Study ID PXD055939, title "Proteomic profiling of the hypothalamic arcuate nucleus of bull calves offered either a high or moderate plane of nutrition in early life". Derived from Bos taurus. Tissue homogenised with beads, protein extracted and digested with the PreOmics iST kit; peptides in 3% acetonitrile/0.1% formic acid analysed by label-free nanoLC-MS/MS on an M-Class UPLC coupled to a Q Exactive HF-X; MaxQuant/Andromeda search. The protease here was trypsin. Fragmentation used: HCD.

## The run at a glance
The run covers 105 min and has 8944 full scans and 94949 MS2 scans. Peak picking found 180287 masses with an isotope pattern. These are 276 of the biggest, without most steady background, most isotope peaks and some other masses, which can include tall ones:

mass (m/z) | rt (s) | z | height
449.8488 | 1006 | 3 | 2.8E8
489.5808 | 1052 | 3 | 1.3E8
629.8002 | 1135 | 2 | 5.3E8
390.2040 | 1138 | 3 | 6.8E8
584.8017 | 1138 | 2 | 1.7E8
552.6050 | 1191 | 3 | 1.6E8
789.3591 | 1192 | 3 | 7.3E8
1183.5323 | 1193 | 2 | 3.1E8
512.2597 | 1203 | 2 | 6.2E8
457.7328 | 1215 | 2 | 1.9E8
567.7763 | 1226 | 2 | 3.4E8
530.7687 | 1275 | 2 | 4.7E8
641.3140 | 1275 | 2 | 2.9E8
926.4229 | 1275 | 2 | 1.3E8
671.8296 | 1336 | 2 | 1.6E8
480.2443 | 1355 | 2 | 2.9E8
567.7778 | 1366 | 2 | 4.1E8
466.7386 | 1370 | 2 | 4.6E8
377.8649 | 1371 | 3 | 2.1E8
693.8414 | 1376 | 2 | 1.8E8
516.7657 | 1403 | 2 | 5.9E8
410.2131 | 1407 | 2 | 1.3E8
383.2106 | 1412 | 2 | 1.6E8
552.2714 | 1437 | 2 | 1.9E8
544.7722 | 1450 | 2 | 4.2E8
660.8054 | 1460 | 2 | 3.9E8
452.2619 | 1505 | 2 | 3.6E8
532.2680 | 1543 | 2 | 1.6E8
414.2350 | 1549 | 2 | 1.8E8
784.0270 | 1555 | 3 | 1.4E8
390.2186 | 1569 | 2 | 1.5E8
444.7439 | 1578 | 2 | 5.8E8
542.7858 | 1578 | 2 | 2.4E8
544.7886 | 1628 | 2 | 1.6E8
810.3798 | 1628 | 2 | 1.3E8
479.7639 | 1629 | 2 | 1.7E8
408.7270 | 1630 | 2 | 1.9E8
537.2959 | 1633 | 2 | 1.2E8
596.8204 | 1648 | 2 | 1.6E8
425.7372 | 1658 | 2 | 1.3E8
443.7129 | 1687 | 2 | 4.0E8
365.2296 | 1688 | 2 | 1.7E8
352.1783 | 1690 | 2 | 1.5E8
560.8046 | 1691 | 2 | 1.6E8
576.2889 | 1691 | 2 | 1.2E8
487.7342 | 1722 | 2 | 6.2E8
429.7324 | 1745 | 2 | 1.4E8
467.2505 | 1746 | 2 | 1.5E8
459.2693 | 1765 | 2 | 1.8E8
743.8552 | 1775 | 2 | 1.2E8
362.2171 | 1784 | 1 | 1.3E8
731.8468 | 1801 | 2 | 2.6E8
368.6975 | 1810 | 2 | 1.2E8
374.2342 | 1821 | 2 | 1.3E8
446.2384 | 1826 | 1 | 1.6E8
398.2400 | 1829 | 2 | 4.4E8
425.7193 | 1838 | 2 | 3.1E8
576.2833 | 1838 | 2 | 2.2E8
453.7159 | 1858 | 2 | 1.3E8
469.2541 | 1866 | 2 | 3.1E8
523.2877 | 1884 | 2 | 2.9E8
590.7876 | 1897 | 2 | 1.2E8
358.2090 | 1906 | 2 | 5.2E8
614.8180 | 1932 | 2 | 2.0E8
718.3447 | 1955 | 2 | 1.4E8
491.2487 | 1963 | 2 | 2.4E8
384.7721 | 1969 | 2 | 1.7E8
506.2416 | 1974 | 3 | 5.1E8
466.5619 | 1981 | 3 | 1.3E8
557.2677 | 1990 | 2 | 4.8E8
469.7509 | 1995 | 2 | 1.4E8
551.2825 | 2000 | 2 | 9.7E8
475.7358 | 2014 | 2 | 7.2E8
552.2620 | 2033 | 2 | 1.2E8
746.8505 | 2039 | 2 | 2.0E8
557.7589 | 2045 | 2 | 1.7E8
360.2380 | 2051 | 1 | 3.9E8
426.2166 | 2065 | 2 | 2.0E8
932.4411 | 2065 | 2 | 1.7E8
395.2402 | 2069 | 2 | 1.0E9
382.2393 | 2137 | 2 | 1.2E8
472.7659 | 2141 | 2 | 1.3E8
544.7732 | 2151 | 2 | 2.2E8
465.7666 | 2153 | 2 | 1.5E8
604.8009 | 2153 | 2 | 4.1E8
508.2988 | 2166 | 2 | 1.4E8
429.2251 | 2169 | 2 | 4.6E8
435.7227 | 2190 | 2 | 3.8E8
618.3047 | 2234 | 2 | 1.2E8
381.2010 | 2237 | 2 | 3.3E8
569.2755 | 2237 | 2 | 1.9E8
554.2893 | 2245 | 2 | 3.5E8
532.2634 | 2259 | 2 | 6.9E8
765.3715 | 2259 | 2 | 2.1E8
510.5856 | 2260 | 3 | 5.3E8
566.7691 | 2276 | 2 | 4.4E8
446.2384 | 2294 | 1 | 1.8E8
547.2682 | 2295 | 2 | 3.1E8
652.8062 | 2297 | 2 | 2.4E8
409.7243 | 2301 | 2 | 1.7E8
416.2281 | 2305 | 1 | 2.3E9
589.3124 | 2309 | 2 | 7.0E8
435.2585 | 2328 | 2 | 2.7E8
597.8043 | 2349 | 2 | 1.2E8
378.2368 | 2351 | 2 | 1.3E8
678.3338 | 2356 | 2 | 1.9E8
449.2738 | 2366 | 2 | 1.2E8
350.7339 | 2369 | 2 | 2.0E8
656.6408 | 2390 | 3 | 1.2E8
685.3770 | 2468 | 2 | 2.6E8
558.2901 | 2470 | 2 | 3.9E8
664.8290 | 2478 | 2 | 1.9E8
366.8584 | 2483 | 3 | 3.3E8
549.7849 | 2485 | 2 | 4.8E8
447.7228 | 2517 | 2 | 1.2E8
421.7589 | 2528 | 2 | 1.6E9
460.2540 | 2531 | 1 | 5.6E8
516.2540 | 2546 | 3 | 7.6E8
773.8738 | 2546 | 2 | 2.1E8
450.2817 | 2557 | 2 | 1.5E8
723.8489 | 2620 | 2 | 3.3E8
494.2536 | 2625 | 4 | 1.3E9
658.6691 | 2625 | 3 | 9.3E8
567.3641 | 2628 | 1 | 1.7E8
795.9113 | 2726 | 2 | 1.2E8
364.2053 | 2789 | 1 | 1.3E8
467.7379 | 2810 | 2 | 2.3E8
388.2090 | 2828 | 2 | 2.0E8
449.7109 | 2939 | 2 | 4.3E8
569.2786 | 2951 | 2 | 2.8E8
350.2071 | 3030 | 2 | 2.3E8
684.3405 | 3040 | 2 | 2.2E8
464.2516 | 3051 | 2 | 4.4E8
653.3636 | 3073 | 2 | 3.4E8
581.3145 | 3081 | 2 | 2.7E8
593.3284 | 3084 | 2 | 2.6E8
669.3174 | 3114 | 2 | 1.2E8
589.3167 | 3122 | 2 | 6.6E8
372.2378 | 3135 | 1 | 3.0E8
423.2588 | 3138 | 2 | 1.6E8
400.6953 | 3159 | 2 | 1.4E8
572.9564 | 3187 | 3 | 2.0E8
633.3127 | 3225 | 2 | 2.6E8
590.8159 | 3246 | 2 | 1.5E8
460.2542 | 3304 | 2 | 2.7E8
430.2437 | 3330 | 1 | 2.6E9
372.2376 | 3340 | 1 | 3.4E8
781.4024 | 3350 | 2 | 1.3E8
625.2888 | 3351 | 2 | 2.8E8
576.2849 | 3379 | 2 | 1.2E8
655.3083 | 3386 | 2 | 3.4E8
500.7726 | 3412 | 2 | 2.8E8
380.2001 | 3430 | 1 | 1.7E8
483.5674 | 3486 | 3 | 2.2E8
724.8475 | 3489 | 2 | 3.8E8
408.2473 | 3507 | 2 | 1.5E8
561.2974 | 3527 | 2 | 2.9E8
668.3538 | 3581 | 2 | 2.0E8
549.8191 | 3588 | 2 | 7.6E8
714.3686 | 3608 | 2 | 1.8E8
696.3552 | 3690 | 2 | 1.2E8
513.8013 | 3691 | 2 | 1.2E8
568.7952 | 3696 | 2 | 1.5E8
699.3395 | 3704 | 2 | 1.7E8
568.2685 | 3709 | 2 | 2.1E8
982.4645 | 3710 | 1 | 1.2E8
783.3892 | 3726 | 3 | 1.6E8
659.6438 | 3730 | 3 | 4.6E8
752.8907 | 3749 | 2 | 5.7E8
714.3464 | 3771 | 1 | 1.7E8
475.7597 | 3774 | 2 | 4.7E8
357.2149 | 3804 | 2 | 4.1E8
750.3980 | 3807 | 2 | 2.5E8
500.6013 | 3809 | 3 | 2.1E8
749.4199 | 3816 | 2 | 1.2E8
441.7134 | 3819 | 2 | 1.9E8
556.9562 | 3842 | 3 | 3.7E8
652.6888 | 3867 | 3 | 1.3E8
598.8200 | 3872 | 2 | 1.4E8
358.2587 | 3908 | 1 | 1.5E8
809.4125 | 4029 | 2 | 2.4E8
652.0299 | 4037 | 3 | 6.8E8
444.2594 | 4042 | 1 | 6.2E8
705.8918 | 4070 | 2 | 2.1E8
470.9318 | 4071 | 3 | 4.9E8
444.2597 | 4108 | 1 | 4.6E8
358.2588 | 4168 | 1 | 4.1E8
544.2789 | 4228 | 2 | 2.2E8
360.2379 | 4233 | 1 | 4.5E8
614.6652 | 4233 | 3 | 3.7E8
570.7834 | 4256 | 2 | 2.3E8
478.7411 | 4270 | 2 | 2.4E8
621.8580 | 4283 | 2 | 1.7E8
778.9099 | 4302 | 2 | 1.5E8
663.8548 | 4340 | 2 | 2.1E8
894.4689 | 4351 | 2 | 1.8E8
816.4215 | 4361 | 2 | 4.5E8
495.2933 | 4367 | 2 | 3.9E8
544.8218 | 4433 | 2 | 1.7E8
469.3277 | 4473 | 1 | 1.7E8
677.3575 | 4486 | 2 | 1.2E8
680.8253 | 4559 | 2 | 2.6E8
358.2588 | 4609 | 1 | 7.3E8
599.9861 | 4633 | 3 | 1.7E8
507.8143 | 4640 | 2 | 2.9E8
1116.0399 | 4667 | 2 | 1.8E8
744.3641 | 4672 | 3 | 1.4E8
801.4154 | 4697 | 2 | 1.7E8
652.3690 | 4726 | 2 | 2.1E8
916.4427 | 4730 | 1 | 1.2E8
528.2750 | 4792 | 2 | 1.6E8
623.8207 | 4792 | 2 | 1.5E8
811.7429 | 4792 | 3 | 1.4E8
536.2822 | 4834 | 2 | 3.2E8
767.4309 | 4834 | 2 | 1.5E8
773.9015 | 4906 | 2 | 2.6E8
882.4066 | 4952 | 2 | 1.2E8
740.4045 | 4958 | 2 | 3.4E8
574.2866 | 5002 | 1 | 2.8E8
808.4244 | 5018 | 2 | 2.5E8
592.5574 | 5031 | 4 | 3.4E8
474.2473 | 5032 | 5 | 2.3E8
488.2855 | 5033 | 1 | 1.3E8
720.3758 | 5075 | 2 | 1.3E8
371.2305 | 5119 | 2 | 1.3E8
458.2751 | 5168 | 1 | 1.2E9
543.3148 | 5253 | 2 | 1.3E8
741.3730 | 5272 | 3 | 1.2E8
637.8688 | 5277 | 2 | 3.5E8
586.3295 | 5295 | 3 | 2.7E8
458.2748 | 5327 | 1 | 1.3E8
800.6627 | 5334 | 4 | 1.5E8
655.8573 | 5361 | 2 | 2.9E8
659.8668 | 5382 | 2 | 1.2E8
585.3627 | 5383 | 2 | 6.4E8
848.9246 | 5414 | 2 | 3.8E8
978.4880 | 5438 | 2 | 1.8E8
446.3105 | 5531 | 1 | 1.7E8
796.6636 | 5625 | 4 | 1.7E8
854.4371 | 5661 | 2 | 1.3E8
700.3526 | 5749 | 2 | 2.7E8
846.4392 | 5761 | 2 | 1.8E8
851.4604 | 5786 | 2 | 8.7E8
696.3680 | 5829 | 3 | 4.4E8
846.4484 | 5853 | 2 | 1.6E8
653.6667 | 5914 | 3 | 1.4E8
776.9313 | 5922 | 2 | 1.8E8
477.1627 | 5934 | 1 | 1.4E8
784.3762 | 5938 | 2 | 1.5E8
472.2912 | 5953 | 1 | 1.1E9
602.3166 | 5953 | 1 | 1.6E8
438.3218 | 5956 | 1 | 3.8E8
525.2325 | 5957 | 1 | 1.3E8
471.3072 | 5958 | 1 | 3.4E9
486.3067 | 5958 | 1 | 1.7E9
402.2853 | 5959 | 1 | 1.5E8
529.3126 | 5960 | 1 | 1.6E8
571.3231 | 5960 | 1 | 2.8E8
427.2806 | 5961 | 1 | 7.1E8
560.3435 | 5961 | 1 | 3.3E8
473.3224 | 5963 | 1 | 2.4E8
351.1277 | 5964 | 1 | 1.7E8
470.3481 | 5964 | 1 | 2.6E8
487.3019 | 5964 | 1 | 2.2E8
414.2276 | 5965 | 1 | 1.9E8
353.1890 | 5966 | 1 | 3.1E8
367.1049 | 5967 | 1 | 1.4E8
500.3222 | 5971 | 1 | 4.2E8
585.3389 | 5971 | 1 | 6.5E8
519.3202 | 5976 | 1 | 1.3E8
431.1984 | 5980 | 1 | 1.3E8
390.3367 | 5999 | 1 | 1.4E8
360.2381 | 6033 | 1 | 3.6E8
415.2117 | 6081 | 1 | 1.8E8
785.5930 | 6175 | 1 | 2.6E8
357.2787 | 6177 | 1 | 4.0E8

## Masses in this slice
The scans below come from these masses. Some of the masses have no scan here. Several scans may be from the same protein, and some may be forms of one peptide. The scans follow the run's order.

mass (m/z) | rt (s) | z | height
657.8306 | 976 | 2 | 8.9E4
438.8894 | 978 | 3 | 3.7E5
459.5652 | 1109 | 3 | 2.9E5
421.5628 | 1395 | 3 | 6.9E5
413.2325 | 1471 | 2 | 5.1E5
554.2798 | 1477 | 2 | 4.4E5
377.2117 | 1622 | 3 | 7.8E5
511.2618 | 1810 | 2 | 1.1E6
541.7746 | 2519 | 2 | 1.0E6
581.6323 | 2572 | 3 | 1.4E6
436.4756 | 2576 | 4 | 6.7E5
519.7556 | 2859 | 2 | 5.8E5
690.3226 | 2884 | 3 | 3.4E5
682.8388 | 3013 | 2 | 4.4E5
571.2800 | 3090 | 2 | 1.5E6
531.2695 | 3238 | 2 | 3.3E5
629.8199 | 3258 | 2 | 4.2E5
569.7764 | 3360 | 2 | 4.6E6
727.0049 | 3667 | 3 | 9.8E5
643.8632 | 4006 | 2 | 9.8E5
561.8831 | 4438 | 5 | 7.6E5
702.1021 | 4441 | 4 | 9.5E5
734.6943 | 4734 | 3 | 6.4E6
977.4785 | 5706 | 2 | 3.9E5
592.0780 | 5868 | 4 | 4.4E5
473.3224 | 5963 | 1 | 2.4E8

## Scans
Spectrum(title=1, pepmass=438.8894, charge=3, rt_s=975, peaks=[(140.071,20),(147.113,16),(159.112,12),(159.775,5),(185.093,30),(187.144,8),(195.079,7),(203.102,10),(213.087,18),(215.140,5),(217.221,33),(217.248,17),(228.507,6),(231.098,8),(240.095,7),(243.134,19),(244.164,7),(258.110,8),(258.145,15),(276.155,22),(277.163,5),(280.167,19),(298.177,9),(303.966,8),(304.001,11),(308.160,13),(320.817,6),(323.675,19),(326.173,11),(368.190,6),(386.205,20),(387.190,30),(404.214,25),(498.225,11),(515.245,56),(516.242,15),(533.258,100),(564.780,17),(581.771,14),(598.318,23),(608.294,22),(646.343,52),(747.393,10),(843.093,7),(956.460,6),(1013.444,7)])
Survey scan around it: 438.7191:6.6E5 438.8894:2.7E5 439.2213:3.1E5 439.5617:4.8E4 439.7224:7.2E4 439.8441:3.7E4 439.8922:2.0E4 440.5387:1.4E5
Interpreted peaks:
147.113,y1
244.164,y2
598.318,y5
956.460,y8
564.780,y10^2
608.294,y11^2
159.112,a2
Call: VSTADDKPEQPK
P(correct): 0.90

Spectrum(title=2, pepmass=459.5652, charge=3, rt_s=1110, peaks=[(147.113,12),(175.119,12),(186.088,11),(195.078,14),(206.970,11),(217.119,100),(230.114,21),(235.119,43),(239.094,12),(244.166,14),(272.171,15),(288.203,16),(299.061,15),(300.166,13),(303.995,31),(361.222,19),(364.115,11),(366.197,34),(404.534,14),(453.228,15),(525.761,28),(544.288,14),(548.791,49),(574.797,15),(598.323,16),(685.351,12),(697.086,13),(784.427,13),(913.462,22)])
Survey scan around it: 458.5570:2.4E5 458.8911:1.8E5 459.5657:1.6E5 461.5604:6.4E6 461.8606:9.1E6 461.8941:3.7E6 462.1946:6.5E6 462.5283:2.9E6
Interpreted peaks:
147.113,y1
244.166,y2
598.323,y5
685.351,y6
784.427,y7
913.462,y8
525.761,y9^2
230.114,b2
Call: TQPHEVSPEQPK
P(correct): 0.99

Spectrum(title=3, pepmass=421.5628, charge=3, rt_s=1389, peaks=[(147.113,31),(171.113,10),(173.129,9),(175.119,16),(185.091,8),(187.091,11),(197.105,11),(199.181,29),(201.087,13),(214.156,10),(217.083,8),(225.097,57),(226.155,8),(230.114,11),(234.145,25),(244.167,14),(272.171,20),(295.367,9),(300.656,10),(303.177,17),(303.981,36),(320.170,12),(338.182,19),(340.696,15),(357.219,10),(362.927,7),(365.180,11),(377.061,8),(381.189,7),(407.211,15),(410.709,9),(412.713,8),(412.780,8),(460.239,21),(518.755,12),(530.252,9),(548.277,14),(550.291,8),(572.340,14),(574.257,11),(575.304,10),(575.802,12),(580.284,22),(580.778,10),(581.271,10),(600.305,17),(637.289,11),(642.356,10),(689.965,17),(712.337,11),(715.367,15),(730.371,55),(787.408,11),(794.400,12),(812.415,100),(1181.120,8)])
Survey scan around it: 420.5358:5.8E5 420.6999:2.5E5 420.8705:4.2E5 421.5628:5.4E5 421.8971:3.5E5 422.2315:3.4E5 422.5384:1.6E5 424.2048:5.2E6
Interpreted peaks:
147.113,y1
234.145,y2
460.239,y4
715.367,y7
812.415,y8
518.755,y10^2
575.304,y11^2
303.177,b6^2
794.400,y8-H2O
199.181,a2
320.170,ISH-H2O internal
338.182,ISH internal
575.802,y11^2+i
Call: IISHPGPTPESK
P(correct): 0.99

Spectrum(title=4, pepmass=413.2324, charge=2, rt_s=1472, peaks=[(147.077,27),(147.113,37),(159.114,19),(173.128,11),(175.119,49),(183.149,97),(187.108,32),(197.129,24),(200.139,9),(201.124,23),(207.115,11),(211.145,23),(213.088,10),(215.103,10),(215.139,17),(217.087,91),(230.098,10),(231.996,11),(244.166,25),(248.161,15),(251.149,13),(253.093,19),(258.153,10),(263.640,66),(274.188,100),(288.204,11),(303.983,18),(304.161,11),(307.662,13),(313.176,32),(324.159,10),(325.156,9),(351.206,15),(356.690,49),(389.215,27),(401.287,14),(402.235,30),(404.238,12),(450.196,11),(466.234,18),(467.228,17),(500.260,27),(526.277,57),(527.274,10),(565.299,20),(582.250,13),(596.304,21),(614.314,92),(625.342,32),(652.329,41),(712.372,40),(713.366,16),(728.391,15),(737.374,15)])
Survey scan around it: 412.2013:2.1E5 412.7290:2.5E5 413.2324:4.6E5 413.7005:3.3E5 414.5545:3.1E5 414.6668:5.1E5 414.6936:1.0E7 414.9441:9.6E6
Interpreted peaks:
175.119,y1
274.188,y2
389.215,y3
526.277,y4
263.640,y4^2
625.342,y5
313.176,y5^2
712.372,y6
356.690,y6^2
201.124,b2
173.128,a2
Call: LSVHDVR
P(correct): 0.99

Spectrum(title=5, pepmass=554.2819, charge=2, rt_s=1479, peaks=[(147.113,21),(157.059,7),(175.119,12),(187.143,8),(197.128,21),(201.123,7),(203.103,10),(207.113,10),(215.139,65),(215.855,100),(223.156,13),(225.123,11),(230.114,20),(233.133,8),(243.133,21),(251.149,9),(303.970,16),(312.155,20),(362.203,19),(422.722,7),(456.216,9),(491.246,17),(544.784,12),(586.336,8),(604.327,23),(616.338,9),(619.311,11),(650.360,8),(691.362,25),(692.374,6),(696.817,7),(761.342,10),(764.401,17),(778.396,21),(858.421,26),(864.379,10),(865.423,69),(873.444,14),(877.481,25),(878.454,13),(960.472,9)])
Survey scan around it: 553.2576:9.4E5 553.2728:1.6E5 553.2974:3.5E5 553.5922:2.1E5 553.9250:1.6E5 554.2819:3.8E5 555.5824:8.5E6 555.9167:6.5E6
Interpreted peaks:
147.113,y1
362.203,y3
491.246,y4
604.327,y5
691.362,y6
778.396,y7
865.423,y8
243.133,b2
225.123,b2-H2O
312.155,b3-H2O
215.139,a2
201.123,IS internal
Call: EISSSIESQK
P(correct): 0.99

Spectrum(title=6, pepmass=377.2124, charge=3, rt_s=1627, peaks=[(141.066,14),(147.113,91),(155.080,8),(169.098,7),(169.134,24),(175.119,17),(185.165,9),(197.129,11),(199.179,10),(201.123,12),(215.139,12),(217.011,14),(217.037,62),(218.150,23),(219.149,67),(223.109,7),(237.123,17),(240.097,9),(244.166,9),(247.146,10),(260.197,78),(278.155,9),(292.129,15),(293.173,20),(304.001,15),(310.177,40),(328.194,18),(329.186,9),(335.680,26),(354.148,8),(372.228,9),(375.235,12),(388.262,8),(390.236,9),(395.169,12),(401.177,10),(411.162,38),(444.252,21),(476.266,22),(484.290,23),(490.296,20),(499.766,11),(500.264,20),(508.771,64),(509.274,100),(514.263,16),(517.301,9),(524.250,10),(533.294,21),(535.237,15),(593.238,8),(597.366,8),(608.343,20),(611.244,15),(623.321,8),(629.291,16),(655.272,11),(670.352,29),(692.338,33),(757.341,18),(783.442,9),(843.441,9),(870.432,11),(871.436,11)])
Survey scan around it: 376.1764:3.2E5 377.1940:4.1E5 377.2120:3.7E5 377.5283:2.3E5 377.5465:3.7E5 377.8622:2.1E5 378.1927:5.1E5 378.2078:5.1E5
Interpreted peaks:
147.113,y1
260.197,y2
388.262,y3
517.301,y4
444.252,y7^2
508.771,y8^2
514.263,b4
870.432,b7
499.766,y8-H2O^2
215.139,a2
401.177,ERD internal
871.436,b7+i
Call: LERDVEQLK
P(correct): 0.99

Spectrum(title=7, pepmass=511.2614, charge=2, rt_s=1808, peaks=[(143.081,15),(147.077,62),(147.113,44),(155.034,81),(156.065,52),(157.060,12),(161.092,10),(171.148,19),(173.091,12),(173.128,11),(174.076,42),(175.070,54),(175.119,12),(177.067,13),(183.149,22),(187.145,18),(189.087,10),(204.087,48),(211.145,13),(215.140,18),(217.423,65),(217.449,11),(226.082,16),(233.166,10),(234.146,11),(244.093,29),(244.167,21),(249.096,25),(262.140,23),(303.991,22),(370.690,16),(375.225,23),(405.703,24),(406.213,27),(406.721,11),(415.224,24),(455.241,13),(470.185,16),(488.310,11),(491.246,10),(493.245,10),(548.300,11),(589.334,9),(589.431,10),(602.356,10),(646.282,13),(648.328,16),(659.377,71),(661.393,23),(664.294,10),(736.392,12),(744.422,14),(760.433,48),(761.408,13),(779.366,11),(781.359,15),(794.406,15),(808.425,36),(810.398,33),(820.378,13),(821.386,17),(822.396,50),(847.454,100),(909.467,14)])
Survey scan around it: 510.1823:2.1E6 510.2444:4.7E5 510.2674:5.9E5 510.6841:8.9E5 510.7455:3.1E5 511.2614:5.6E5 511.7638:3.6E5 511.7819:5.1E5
Interpreted peaks:
147.113,y1
262.140,y2
375.225,y3
488.310,y4
602.356,y5
659.377,y6
760.433,y7
847.454,y8
175.070,b2
415.224,y8-H2O^2
157.060,b2-H2O
244.093,b3-H2O
147.077,a2
Call: SSSTGNLLDK
P(correct): 0.99

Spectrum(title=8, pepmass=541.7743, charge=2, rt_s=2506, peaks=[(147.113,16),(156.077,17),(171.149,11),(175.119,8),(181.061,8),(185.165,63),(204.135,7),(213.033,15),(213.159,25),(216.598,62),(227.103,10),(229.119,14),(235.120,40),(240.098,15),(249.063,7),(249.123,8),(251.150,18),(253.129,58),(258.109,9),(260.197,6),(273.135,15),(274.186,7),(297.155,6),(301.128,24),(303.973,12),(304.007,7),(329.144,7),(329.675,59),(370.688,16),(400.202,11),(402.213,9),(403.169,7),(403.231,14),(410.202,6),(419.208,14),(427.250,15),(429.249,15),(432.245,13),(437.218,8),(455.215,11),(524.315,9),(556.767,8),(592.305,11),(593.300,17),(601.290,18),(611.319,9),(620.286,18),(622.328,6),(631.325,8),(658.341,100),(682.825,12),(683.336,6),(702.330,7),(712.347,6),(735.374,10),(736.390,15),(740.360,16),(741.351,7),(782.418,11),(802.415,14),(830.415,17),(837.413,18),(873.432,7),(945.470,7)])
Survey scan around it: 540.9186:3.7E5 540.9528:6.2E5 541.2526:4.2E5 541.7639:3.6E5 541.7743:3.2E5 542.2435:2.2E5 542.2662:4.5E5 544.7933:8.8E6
Interpreted peaks:
156.077,y1
253.129,y2
782.418,y7
945.470,y8
301.128,b2
400.202,b3
620.286,b5
830.415,b7
235.120,y2-H2O
273.135,a2
Call: HYVYGPIPH
P(correct): 0.99

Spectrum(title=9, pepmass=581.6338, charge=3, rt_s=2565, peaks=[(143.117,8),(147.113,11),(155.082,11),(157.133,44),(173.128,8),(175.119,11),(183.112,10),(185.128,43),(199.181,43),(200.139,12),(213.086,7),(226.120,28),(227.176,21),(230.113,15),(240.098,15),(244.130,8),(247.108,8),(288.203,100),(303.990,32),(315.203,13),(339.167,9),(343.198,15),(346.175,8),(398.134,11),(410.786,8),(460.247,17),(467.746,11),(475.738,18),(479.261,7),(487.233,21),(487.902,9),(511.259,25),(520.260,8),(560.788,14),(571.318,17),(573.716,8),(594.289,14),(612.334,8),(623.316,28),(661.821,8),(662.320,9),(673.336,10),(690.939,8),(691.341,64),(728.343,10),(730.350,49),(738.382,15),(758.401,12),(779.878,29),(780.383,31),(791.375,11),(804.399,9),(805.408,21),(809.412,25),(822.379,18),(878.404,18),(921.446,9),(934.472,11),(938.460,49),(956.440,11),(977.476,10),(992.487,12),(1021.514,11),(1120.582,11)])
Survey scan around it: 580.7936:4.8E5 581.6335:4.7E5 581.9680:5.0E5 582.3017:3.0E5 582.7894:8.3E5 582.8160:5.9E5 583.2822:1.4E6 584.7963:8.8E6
Interpreted peaks:
175.119,y1
288.203,y2
460.247,y4
623.316,y5
661.821,y11^2
730.350,y12^2
487.233,y12^3
779.878,y13^2
520.260,y13^3
185.128,b2
475.738,b8^2
1021.514,b9
511.259,b9^2
1120.582,b10
560.788,b10^2
728.343,b13^2
804.399,b7-NH3
662.320,b12-NH3^2
157.133,a2
479.261,LVHE internal
780.383,y13^2+i
Call: ALVHERDEAVYGDLR
P(correct): 0.99

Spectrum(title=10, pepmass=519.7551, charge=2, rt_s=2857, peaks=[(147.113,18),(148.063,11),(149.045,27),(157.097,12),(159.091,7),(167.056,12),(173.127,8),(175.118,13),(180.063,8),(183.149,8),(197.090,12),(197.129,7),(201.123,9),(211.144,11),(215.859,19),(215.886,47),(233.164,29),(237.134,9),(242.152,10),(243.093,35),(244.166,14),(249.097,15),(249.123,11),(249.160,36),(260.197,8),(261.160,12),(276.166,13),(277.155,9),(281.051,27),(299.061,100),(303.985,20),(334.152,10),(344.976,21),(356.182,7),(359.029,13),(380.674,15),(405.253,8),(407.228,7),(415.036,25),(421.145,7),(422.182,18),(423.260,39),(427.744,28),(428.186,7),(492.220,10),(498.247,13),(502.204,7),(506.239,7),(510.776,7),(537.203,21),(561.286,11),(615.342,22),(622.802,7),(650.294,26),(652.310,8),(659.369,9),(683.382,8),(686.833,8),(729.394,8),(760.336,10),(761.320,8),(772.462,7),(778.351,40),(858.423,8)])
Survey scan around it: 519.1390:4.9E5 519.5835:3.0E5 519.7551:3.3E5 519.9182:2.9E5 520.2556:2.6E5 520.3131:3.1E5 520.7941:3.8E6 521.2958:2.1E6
Interpreted peaks:
175.118,y1
422.182,y3
537.203,y4
650.294,y5
778.351,y6
261.160,b2
760.336,y6-H2O
761.320,y6-NH3
380.674,y6-H2O^2
233.164,a2
Call: FLQIDSC[Carbamidomethyl]R
P(correct): 0.99

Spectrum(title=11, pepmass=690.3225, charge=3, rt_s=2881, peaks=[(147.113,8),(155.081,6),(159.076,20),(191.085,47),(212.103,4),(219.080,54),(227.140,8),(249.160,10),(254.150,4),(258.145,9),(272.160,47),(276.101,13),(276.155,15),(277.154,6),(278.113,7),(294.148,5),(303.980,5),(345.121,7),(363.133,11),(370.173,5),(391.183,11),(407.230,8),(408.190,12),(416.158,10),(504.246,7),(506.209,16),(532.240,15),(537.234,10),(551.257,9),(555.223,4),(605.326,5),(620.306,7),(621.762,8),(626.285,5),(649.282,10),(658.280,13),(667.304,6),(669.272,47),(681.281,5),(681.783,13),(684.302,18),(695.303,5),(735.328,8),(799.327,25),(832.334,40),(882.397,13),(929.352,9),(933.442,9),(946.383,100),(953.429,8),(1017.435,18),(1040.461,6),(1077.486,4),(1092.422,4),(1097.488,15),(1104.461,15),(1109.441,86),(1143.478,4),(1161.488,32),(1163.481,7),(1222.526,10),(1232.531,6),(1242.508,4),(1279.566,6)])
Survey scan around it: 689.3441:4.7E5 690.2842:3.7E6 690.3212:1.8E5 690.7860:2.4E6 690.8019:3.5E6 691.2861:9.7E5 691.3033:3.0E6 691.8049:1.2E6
Interpreted peaks:
933.442,y8
1077.486,y10
551.257,b6
Call: HGSPTAPIC[Carbamidomethyl]AGSPEFAEQGR
P(correct): 0.60
Another precursor seems to contribute: M[Oxidation]AGSAFDFENM[Oxidation]K, 2+, precursor 690.28. Ions: y1 147.113, b2 219.080, b3 276.101, y2 294.148, b4 363.133, y3 408.190, y4 537.234, y5 684.302, y6 799.327, y8 1017.435, y9 1104.461, y10 1161.488, y11 1232.531

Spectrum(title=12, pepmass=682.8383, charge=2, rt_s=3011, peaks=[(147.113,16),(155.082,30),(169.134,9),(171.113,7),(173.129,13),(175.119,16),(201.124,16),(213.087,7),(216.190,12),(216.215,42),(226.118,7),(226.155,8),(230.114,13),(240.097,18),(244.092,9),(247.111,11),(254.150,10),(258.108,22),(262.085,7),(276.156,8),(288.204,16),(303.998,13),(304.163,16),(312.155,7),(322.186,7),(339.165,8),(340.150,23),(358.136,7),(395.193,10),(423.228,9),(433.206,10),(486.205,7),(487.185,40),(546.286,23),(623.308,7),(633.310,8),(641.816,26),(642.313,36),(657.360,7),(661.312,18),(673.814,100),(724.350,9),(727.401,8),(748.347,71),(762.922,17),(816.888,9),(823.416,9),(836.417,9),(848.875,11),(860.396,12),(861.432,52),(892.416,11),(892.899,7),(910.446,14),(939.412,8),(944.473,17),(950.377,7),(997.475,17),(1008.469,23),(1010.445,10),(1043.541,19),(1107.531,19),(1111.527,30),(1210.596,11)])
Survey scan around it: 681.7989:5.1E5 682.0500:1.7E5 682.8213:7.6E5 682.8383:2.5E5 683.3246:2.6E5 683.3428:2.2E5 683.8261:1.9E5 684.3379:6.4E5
Interpreted peaks:
147.113,y1
276.156,y2
423.228,y3
623.308,y5
724.350,y6
823.416,y7
910.446,y8
997.475,y9
1111.527,y10
1210.596,y11
155.082,b2
254.150,b3
226.155,a3
Call: GPVNSSVTAEFEK
P(correct): 0.99
Another precursor seems to contribute: QEVM[Oxidation]ISDLEER, 2+, precursor 682.82. Ions: y1 175.119, b2 258.108, y2 304.163, y3 433.206, y4 546.286, y5 661.312, y6 748.347, y7 861.432, y8 1008.469, y9 1107.531

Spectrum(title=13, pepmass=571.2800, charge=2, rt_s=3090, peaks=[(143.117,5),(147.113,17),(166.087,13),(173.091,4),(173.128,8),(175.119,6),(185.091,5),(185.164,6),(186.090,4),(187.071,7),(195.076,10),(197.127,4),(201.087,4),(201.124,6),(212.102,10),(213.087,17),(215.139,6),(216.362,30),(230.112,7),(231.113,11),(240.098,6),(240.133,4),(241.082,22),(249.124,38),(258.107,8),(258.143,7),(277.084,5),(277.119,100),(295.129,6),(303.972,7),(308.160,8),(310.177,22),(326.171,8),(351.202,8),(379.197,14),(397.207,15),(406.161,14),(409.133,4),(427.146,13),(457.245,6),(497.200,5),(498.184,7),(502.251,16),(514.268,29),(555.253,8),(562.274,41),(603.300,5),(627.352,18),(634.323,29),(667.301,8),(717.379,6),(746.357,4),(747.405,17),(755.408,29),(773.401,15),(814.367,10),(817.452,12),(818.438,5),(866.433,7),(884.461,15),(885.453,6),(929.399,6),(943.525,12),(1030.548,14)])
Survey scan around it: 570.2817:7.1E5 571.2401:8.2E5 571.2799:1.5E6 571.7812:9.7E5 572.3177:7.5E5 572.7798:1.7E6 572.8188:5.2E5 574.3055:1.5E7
Interpreted peaks:
147.113,y1
310.177,y2
457.245,y3
514.268,y4
627.352,y5
755.408,y7
884.461,y8
258.107,b2
866.433,y8-H2O
240.098,b2-H2O
241.082,b2-NH3
427.146,b4-NH3
497.200,b5-H2O
498.184,b5-NH3
667.301,b7-H2O
814.367,b8-H2O
230.112,a2
562.274,prec-H2O^2
Call: QEEGALGFYK
P(correct): 0.99

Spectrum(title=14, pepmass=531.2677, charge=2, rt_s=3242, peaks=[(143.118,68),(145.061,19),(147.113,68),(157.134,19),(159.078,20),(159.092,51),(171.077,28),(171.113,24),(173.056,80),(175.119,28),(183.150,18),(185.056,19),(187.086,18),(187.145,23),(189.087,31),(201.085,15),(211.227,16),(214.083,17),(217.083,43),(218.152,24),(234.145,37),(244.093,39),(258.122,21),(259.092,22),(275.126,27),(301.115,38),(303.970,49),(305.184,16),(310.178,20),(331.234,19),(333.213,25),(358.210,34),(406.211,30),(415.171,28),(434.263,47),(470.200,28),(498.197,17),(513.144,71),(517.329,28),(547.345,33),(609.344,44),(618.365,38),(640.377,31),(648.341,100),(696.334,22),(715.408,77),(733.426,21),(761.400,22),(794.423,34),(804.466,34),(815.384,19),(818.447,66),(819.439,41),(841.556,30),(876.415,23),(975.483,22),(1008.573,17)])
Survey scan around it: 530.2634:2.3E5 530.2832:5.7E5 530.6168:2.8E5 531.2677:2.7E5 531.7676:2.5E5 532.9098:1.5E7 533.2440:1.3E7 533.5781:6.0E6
Interpreted peaks:
147.113,y1
406.211,y3
648.341,y5
818.447,y7
173.056,b2
244.093,b3
301.115,b4
145.061,a2
Call: DGAGILEC[Carbamidomethyl]VK
P(correct): 0.99

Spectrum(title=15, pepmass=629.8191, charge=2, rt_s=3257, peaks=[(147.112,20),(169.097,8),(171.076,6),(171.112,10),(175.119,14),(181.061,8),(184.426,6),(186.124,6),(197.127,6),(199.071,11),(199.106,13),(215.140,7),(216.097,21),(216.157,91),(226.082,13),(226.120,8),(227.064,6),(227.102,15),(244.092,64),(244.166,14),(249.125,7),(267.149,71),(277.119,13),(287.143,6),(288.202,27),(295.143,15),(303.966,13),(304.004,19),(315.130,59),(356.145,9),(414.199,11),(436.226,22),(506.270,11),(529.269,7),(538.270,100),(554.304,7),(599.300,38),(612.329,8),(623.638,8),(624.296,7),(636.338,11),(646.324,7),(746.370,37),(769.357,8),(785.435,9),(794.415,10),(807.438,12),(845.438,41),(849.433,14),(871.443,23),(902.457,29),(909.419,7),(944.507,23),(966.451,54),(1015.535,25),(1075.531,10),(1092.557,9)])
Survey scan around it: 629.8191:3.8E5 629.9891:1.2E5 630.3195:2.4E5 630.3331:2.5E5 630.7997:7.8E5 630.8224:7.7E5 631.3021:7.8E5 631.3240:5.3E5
Interpreted peaks:
147.112,y1
244.166,y2
599.300,y5
746.370,y6
845.438,y7
944.507,y8
1015.535,y9
244.092,b2
315.130,b3
414.199,b4
226.082,b2-H2O
227.064,b2-NH3
216.097,a2
356.145,PEE internal
Call: NEAVVFPEEPK
P(correct): 0.99

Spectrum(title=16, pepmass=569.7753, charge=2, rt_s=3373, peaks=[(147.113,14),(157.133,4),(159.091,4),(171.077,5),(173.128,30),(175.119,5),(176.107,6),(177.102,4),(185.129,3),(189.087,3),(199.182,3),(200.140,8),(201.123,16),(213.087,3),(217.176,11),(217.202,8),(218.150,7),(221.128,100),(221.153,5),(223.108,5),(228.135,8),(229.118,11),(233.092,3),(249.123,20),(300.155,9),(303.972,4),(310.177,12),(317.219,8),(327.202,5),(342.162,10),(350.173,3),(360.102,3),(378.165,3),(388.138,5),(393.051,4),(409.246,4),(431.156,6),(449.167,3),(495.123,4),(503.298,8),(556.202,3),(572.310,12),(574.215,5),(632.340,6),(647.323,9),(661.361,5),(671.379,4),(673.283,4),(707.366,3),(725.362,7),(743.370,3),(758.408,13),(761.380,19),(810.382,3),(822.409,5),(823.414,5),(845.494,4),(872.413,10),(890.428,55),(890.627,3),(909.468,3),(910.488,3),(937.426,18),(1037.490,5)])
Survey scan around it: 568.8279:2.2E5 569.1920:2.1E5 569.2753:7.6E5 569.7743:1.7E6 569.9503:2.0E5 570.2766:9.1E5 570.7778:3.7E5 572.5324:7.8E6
Interpreted peaks:
147.113,y1
218.150,y2
317.219,y3
503.298,y4
632.340,y5
761.380,y6
890.428,y7
1037.490,y8
249.123,b2
378.165,b3
200.140,y2-H2O
201.123,y2-NH3
743.370,y6-H2O
872.413,y7-H2O
221.128,a2
350.173,a3
388.138,EEE internal
574.215,EEEW internal
159.091,imm. W
Call: TFEEEWVAK
P(correct): 0.99

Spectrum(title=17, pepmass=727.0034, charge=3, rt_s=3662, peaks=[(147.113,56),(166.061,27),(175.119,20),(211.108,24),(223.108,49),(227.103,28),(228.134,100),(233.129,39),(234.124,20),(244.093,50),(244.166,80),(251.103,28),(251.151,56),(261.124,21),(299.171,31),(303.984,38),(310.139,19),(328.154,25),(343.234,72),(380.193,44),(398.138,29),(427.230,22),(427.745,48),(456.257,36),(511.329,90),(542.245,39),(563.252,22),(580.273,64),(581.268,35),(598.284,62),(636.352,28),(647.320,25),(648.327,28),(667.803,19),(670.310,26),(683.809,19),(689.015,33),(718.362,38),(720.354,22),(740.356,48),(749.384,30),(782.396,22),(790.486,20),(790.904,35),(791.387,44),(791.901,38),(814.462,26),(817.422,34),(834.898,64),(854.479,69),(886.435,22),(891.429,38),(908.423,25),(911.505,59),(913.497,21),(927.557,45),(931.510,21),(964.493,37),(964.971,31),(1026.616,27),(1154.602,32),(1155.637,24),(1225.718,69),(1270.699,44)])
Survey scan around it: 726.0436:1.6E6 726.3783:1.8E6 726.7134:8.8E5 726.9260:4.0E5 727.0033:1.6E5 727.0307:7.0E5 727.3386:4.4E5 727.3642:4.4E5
Interpreted peaks:
147.113,y1
749.384,y6
886.435,y7
791.387,y14^2
834.898,y15^2
891.429,y16^2
964.971,y17^2
251.103,b2
398.138,b3
223.108,a2
Call: SYM[Oxidation]ISADMAHAVHPNYLDK
P(correct): 0.90

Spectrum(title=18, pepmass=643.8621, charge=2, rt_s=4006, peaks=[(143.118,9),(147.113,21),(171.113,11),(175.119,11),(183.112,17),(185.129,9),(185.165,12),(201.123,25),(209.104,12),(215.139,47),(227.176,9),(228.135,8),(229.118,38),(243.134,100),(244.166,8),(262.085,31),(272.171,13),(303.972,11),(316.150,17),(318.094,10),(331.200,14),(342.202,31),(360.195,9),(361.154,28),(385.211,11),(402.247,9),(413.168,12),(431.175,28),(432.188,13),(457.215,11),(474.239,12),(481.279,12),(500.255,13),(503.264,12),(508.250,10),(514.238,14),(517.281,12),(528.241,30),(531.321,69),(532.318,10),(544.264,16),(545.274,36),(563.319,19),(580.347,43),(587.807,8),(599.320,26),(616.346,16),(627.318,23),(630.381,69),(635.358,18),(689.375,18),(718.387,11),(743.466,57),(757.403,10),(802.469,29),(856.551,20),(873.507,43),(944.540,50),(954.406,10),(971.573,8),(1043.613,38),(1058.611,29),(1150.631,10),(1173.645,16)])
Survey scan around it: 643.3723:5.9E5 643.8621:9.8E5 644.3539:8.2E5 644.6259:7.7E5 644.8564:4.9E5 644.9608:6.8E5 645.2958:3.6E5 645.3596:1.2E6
Interpreted peaks:
147.113,y1
531.321,y5
630.381,y6
743.466,y7
856.551,y8
971.573,y9
1058.611,y10
1173.645,y11
229.118,b2
316.150,b3
431.175,b4
544.264,b5
413.168,b4-H2O
201.123,a2
635.358,prec-NH3^2
318.094,DSD internal
342.202,DLI internal
385.211,VPTS internal
Call: LDSDLIVPTSVK
P(correct): 0.99

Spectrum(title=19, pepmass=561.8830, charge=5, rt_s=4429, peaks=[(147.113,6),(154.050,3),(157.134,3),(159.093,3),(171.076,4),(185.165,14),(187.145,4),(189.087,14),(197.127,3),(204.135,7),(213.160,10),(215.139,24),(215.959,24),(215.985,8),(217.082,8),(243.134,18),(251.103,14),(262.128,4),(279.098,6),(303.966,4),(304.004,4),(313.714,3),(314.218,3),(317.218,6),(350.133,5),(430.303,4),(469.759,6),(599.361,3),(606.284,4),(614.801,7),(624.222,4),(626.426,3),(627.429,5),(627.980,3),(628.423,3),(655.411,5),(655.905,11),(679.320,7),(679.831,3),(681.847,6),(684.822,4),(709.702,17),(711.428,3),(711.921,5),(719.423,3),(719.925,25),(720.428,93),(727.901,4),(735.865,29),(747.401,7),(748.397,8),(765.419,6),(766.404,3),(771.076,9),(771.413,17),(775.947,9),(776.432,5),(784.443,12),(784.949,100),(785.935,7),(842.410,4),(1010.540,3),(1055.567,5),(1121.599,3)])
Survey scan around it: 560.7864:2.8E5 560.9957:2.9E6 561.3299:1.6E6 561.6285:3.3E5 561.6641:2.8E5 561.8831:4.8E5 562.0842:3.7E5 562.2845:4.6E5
Interpreted peaks:
147.113,y1
765.419,y7
709.702,y18^3
747.401,y19^3
771.076,y20^3
217.082,b2
748.397,y7-NH3
1121.599,y10-NH3
189.087,a2
771.413,y20^3+i
Call: SEDYALPSYVDRRDYPLPDVAHVK
P(correct): 0.90

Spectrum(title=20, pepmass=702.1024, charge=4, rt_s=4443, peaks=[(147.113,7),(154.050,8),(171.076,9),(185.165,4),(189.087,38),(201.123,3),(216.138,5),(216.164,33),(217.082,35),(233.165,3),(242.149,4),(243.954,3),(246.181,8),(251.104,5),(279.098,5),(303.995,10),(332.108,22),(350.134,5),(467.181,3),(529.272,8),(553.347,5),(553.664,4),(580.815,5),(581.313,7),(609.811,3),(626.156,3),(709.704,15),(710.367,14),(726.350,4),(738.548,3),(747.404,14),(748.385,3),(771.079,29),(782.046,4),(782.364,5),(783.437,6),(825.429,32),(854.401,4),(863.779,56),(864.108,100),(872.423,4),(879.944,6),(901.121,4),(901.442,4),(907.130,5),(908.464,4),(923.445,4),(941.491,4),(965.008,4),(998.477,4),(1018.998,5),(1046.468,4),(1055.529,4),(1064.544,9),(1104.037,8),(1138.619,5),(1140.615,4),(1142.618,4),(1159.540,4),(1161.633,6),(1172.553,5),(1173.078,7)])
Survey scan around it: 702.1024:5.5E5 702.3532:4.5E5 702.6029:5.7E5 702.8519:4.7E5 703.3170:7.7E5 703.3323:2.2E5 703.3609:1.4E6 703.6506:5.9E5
Same neutral mass as scan 19, in a different charge state and at about the same time. The peaks in common include scan 19's b2, y1, y18^3, y19^3 and y20^3.
Interpreted peaks:
147.113,y1
246.181,y2
553.347,y5
1138.619,y10
783.437,y13^2
709.704,y18^3
747.404,y19^3
771.079,y20^3
825.429,y21^3
863.779,y22^3
217.082,b2
332.108,b3
1055.529,y18-NH3^2
189.087,a2
251.104,SY internal
279.098,DY internal
350.134,DYA internal
864.108,y22^3+i
Call: SEDYALPSYVDRRDYPLPDVAHVK
P(correct): 0.90

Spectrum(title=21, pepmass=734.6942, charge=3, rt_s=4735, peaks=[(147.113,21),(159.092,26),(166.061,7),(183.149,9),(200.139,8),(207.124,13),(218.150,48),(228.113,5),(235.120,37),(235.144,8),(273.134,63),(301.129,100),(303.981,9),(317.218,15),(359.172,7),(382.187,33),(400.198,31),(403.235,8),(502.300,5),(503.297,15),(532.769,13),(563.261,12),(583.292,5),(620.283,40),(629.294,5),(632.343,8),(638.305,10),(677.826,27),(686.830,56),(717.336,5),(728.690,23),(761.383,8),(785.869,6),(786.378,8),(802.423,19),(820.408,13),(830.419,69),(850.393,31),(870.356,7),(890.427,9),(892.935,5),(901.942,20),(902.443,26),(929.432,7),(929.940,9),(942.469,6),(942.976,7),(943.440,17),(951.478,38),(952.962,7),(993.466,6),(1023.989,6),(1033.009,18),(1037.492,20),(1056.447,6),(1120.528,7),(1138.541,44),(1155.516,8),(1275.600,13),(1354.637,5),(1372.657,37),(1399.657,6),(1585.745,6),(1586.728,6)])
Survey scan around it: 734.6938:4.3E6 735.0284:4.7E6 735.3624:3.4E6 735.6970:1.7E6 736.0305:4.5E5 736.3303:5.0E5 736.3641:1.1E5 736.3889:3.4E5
Compared with scan 16, this peptide measures about 1063.52 Da heavier. The peaks in common include scan 16's y1, y2, y3, y4, y5, y6, y7 and y8.
Interpreted peaks:
147.113,y1
218.150,y2
317.218,y3
503.297,y4
632.343,y5
761.383,y6
890.427,y7
1037.492,y8
1138.541,y9
1275.600,y10
638.305,y10^2
1372.657,y11
686.830,y11^2
820.408,y14^2
901.942,y15^2
951.478,y16^2
1033.009,y17^2
301.129,b2
400.198,b3
563.261,b4
620.283,b5
717.336,b6
359.172,b6^2
830.419,b7
532.769,b9^2
583.292,b10^2
785.869,b13^2
850.393,b14^2
200.139,y2-H2O
1120.528,y9-H2O
629.294,y10-H2O^2
1354.637,y11-H2O
677.826,y11-H2O^2
892.935,y15-H2O^2
942.469,y16-H2O^2
382.187,b3-H2O
273.134,a2
802.423,a7
728.690,prec-H2O^3
207.124,PH-CO internal
235.120,PH internal
159.092,imm. W
786.378,b13^2+i
902.443,y15^2+i
942.976,y16-H2O^2+i
Call: HYVYGPIPHTFEEEWVAK
P(correct): 0.99

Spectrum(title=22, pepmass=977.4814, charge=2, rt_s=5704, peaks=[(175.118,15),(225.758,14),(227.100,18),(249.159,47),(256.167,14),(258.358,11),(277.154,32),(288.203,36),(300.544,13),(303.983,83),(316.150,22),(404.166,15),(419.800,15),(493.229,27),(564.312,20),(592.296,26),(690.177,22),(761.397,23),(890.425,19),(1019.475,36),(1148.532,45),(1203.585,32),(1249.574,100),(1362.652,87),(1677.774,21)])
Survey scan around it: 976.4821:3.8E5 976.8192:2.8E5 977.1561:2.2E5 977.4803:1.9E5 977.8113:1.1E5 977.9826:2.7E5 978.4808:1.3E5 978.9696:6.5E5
Interpreted peaks:
175.118,y1
288.203,y2
761.397,y6
890.425,y7
1019.475,y8
1148.532,y9
1249.574,y10
1362.652,y11
1677.774,y14
277.154,b2
493.229,b4
592.296,b5
249.159,a2
316.150,TDV internal
Call: YITDVLTEEEAC[Carbamidomethyl]EILR
P(correct): 0.99

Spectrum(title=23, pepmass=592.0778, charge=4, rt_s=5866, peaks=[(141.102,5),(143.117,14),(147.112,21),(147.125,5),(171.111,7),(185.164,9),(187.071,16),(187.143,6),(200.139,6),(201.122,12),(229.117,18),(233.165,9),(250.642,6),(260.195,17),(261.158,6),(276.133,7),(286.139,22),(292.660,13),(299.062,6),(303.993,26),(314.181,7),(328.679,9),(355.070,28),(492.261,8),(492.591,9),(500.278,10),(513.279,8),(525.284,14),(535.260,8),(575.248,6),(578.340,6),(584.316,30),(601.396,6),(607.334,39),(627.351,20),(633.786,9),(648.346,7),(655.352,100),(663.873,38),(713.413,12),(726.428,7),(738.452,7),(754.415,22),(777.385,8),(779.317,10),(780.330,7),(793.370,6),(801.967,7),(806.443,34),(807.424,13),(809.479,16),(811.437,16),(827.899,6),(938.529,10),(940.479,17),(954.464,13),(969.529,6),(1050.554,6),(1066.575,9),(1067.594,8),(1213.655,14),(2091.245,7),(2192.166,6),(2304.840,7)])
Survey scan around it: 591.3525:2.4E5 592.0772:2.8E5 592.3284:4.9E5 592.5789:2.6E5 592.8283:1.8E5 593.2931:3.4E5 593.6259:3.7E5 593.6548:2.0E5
Interpreted peaks:
147.112,y1
260.195,y2
187.143,y3^2
601.396,y5
738.452,y6
809.479,y7
938.529,y8
1066.575,y9
1213.655,y10
607.334,y10^2
663.873,y11^2
713.413,y12^2
806.443,y14^2
513.279,b4
584.316,b5
292.660,b5^2
655.352,b6
754.415,b7
811.437,b8
940.479,b9
525.284,y9-NH3^2
627.351,a6
726.428,a7
143.117,AV-CO internal
171.111,AV internal
187.071,GE internal
201.122,VE-CO internal
229.117,VE internal
233.165,LF-CO internal
261.158,LF internal
276.133,FQ internal
286.139,VGE internal
Call: QRVEAAVGEVLFQEAHEVILK
P(correct): 0.95

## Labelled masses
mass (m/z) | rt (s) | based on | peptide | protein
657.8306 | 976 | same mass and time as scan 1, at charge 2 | VSTADDKPEQPK | PCLO
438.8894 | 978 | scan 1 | VSTADDKPEQPK | PCLO
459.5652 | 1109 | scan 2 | TQPHEVSPEQPK | PCLO
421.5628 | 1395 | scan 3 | IISHPGPTPESK | PCLO
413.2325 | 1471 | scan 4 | LSVHDVR | ENOSF1
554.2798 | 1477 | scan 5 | EISSSIESQK | PCLO
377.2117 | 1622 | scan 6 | LERDVEQLK | PLEKHA7
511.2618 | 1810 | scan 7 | SSSTGNLLDK | BAIAP2
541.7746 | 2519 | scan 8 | HYVYGPIPH | COX4I1
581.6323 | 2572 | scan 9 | ALVHERDEAVYGDLR | PSME2
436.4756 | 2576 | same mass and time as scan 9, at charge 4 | ALVHERDEAVYGDLR | PSME2
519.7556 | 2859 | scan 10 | FLQIDSC[Carbamidomethyl]R | ENOSF1
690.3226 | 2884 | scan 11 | HGSPTAPIC[Carbamidomethyl]AGSPEFAEQGR (uncertain) | PLEKHA7, if the peptide is right
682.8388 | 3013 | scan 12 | GPVNSSVTAEFEK | GPALPP motifs-containing protein 1 (Q1JPL1)
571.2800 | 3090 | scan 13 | QEEGALGFYK | SLC25A46
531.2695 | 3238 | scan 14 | DGAGILEC[Carbamidomethyl]VK | SLC25A46
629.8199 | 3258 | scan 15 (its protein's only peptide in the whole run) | NEAVVFPEEPK | CAMKK1 (rests on one peptide)
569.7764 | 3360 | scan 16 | TFEEEWVAK | COX4I1
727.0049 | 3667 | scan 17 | SYM[Oxidation]ISADMAHAVHPNYLDK | DNPEP
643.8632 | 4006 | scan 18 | LDSDLIVPTSVK | PHIP
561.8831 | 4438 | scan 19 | SEDYALPSYVDRRDYPLPDVAHVK | COX4I1
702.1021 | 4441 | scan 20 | SEDYALPSYVDRRDYPLPDVAHVK | COX4I1
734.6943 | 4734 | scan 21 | HYVYGPIPHTFEEEWVAK | COX4I1
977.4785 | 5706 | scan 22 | YITDVLTEEEAC[Carbamidomethyl]EILR | ENOSF1
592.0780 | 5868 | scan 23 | QRVEAAVGEVLFQEAHEVILK | GSTT1
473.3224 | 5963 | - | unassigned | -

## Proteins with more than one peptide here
- Scans 1, 2, 3 and 5: 4 peptides of Protein piccolo (PCLO, F1N415). These scans cover residues 751-762, 834-845, 1438-1449 and 1584-1593 of its 5146 residues.
- Scans 4, 10 and 22: 3 peptides of Mitochondrial enolase superfamily member 1 (ENOSF1, Q2KIA9). These scans cover residues 9-15, 154-169 and 324-331 of its 443 residues.
- Scans 8, 16, 19, 20 and 21: 4 peptides of Cytochrome c oxidase subunit 4 isoform 1, mitochondrial (COX4I1, P00423). These scans cover residues 30-53 and 123-140 of its 169 residues.
- Scans 13 and 14: 2 peptides of Mitochondrial outer membrane protein SLC25A46 (SLC25A46, A0AAA9SRY9). These scans cover residues 299-308 and 445-454 of its 485 residues.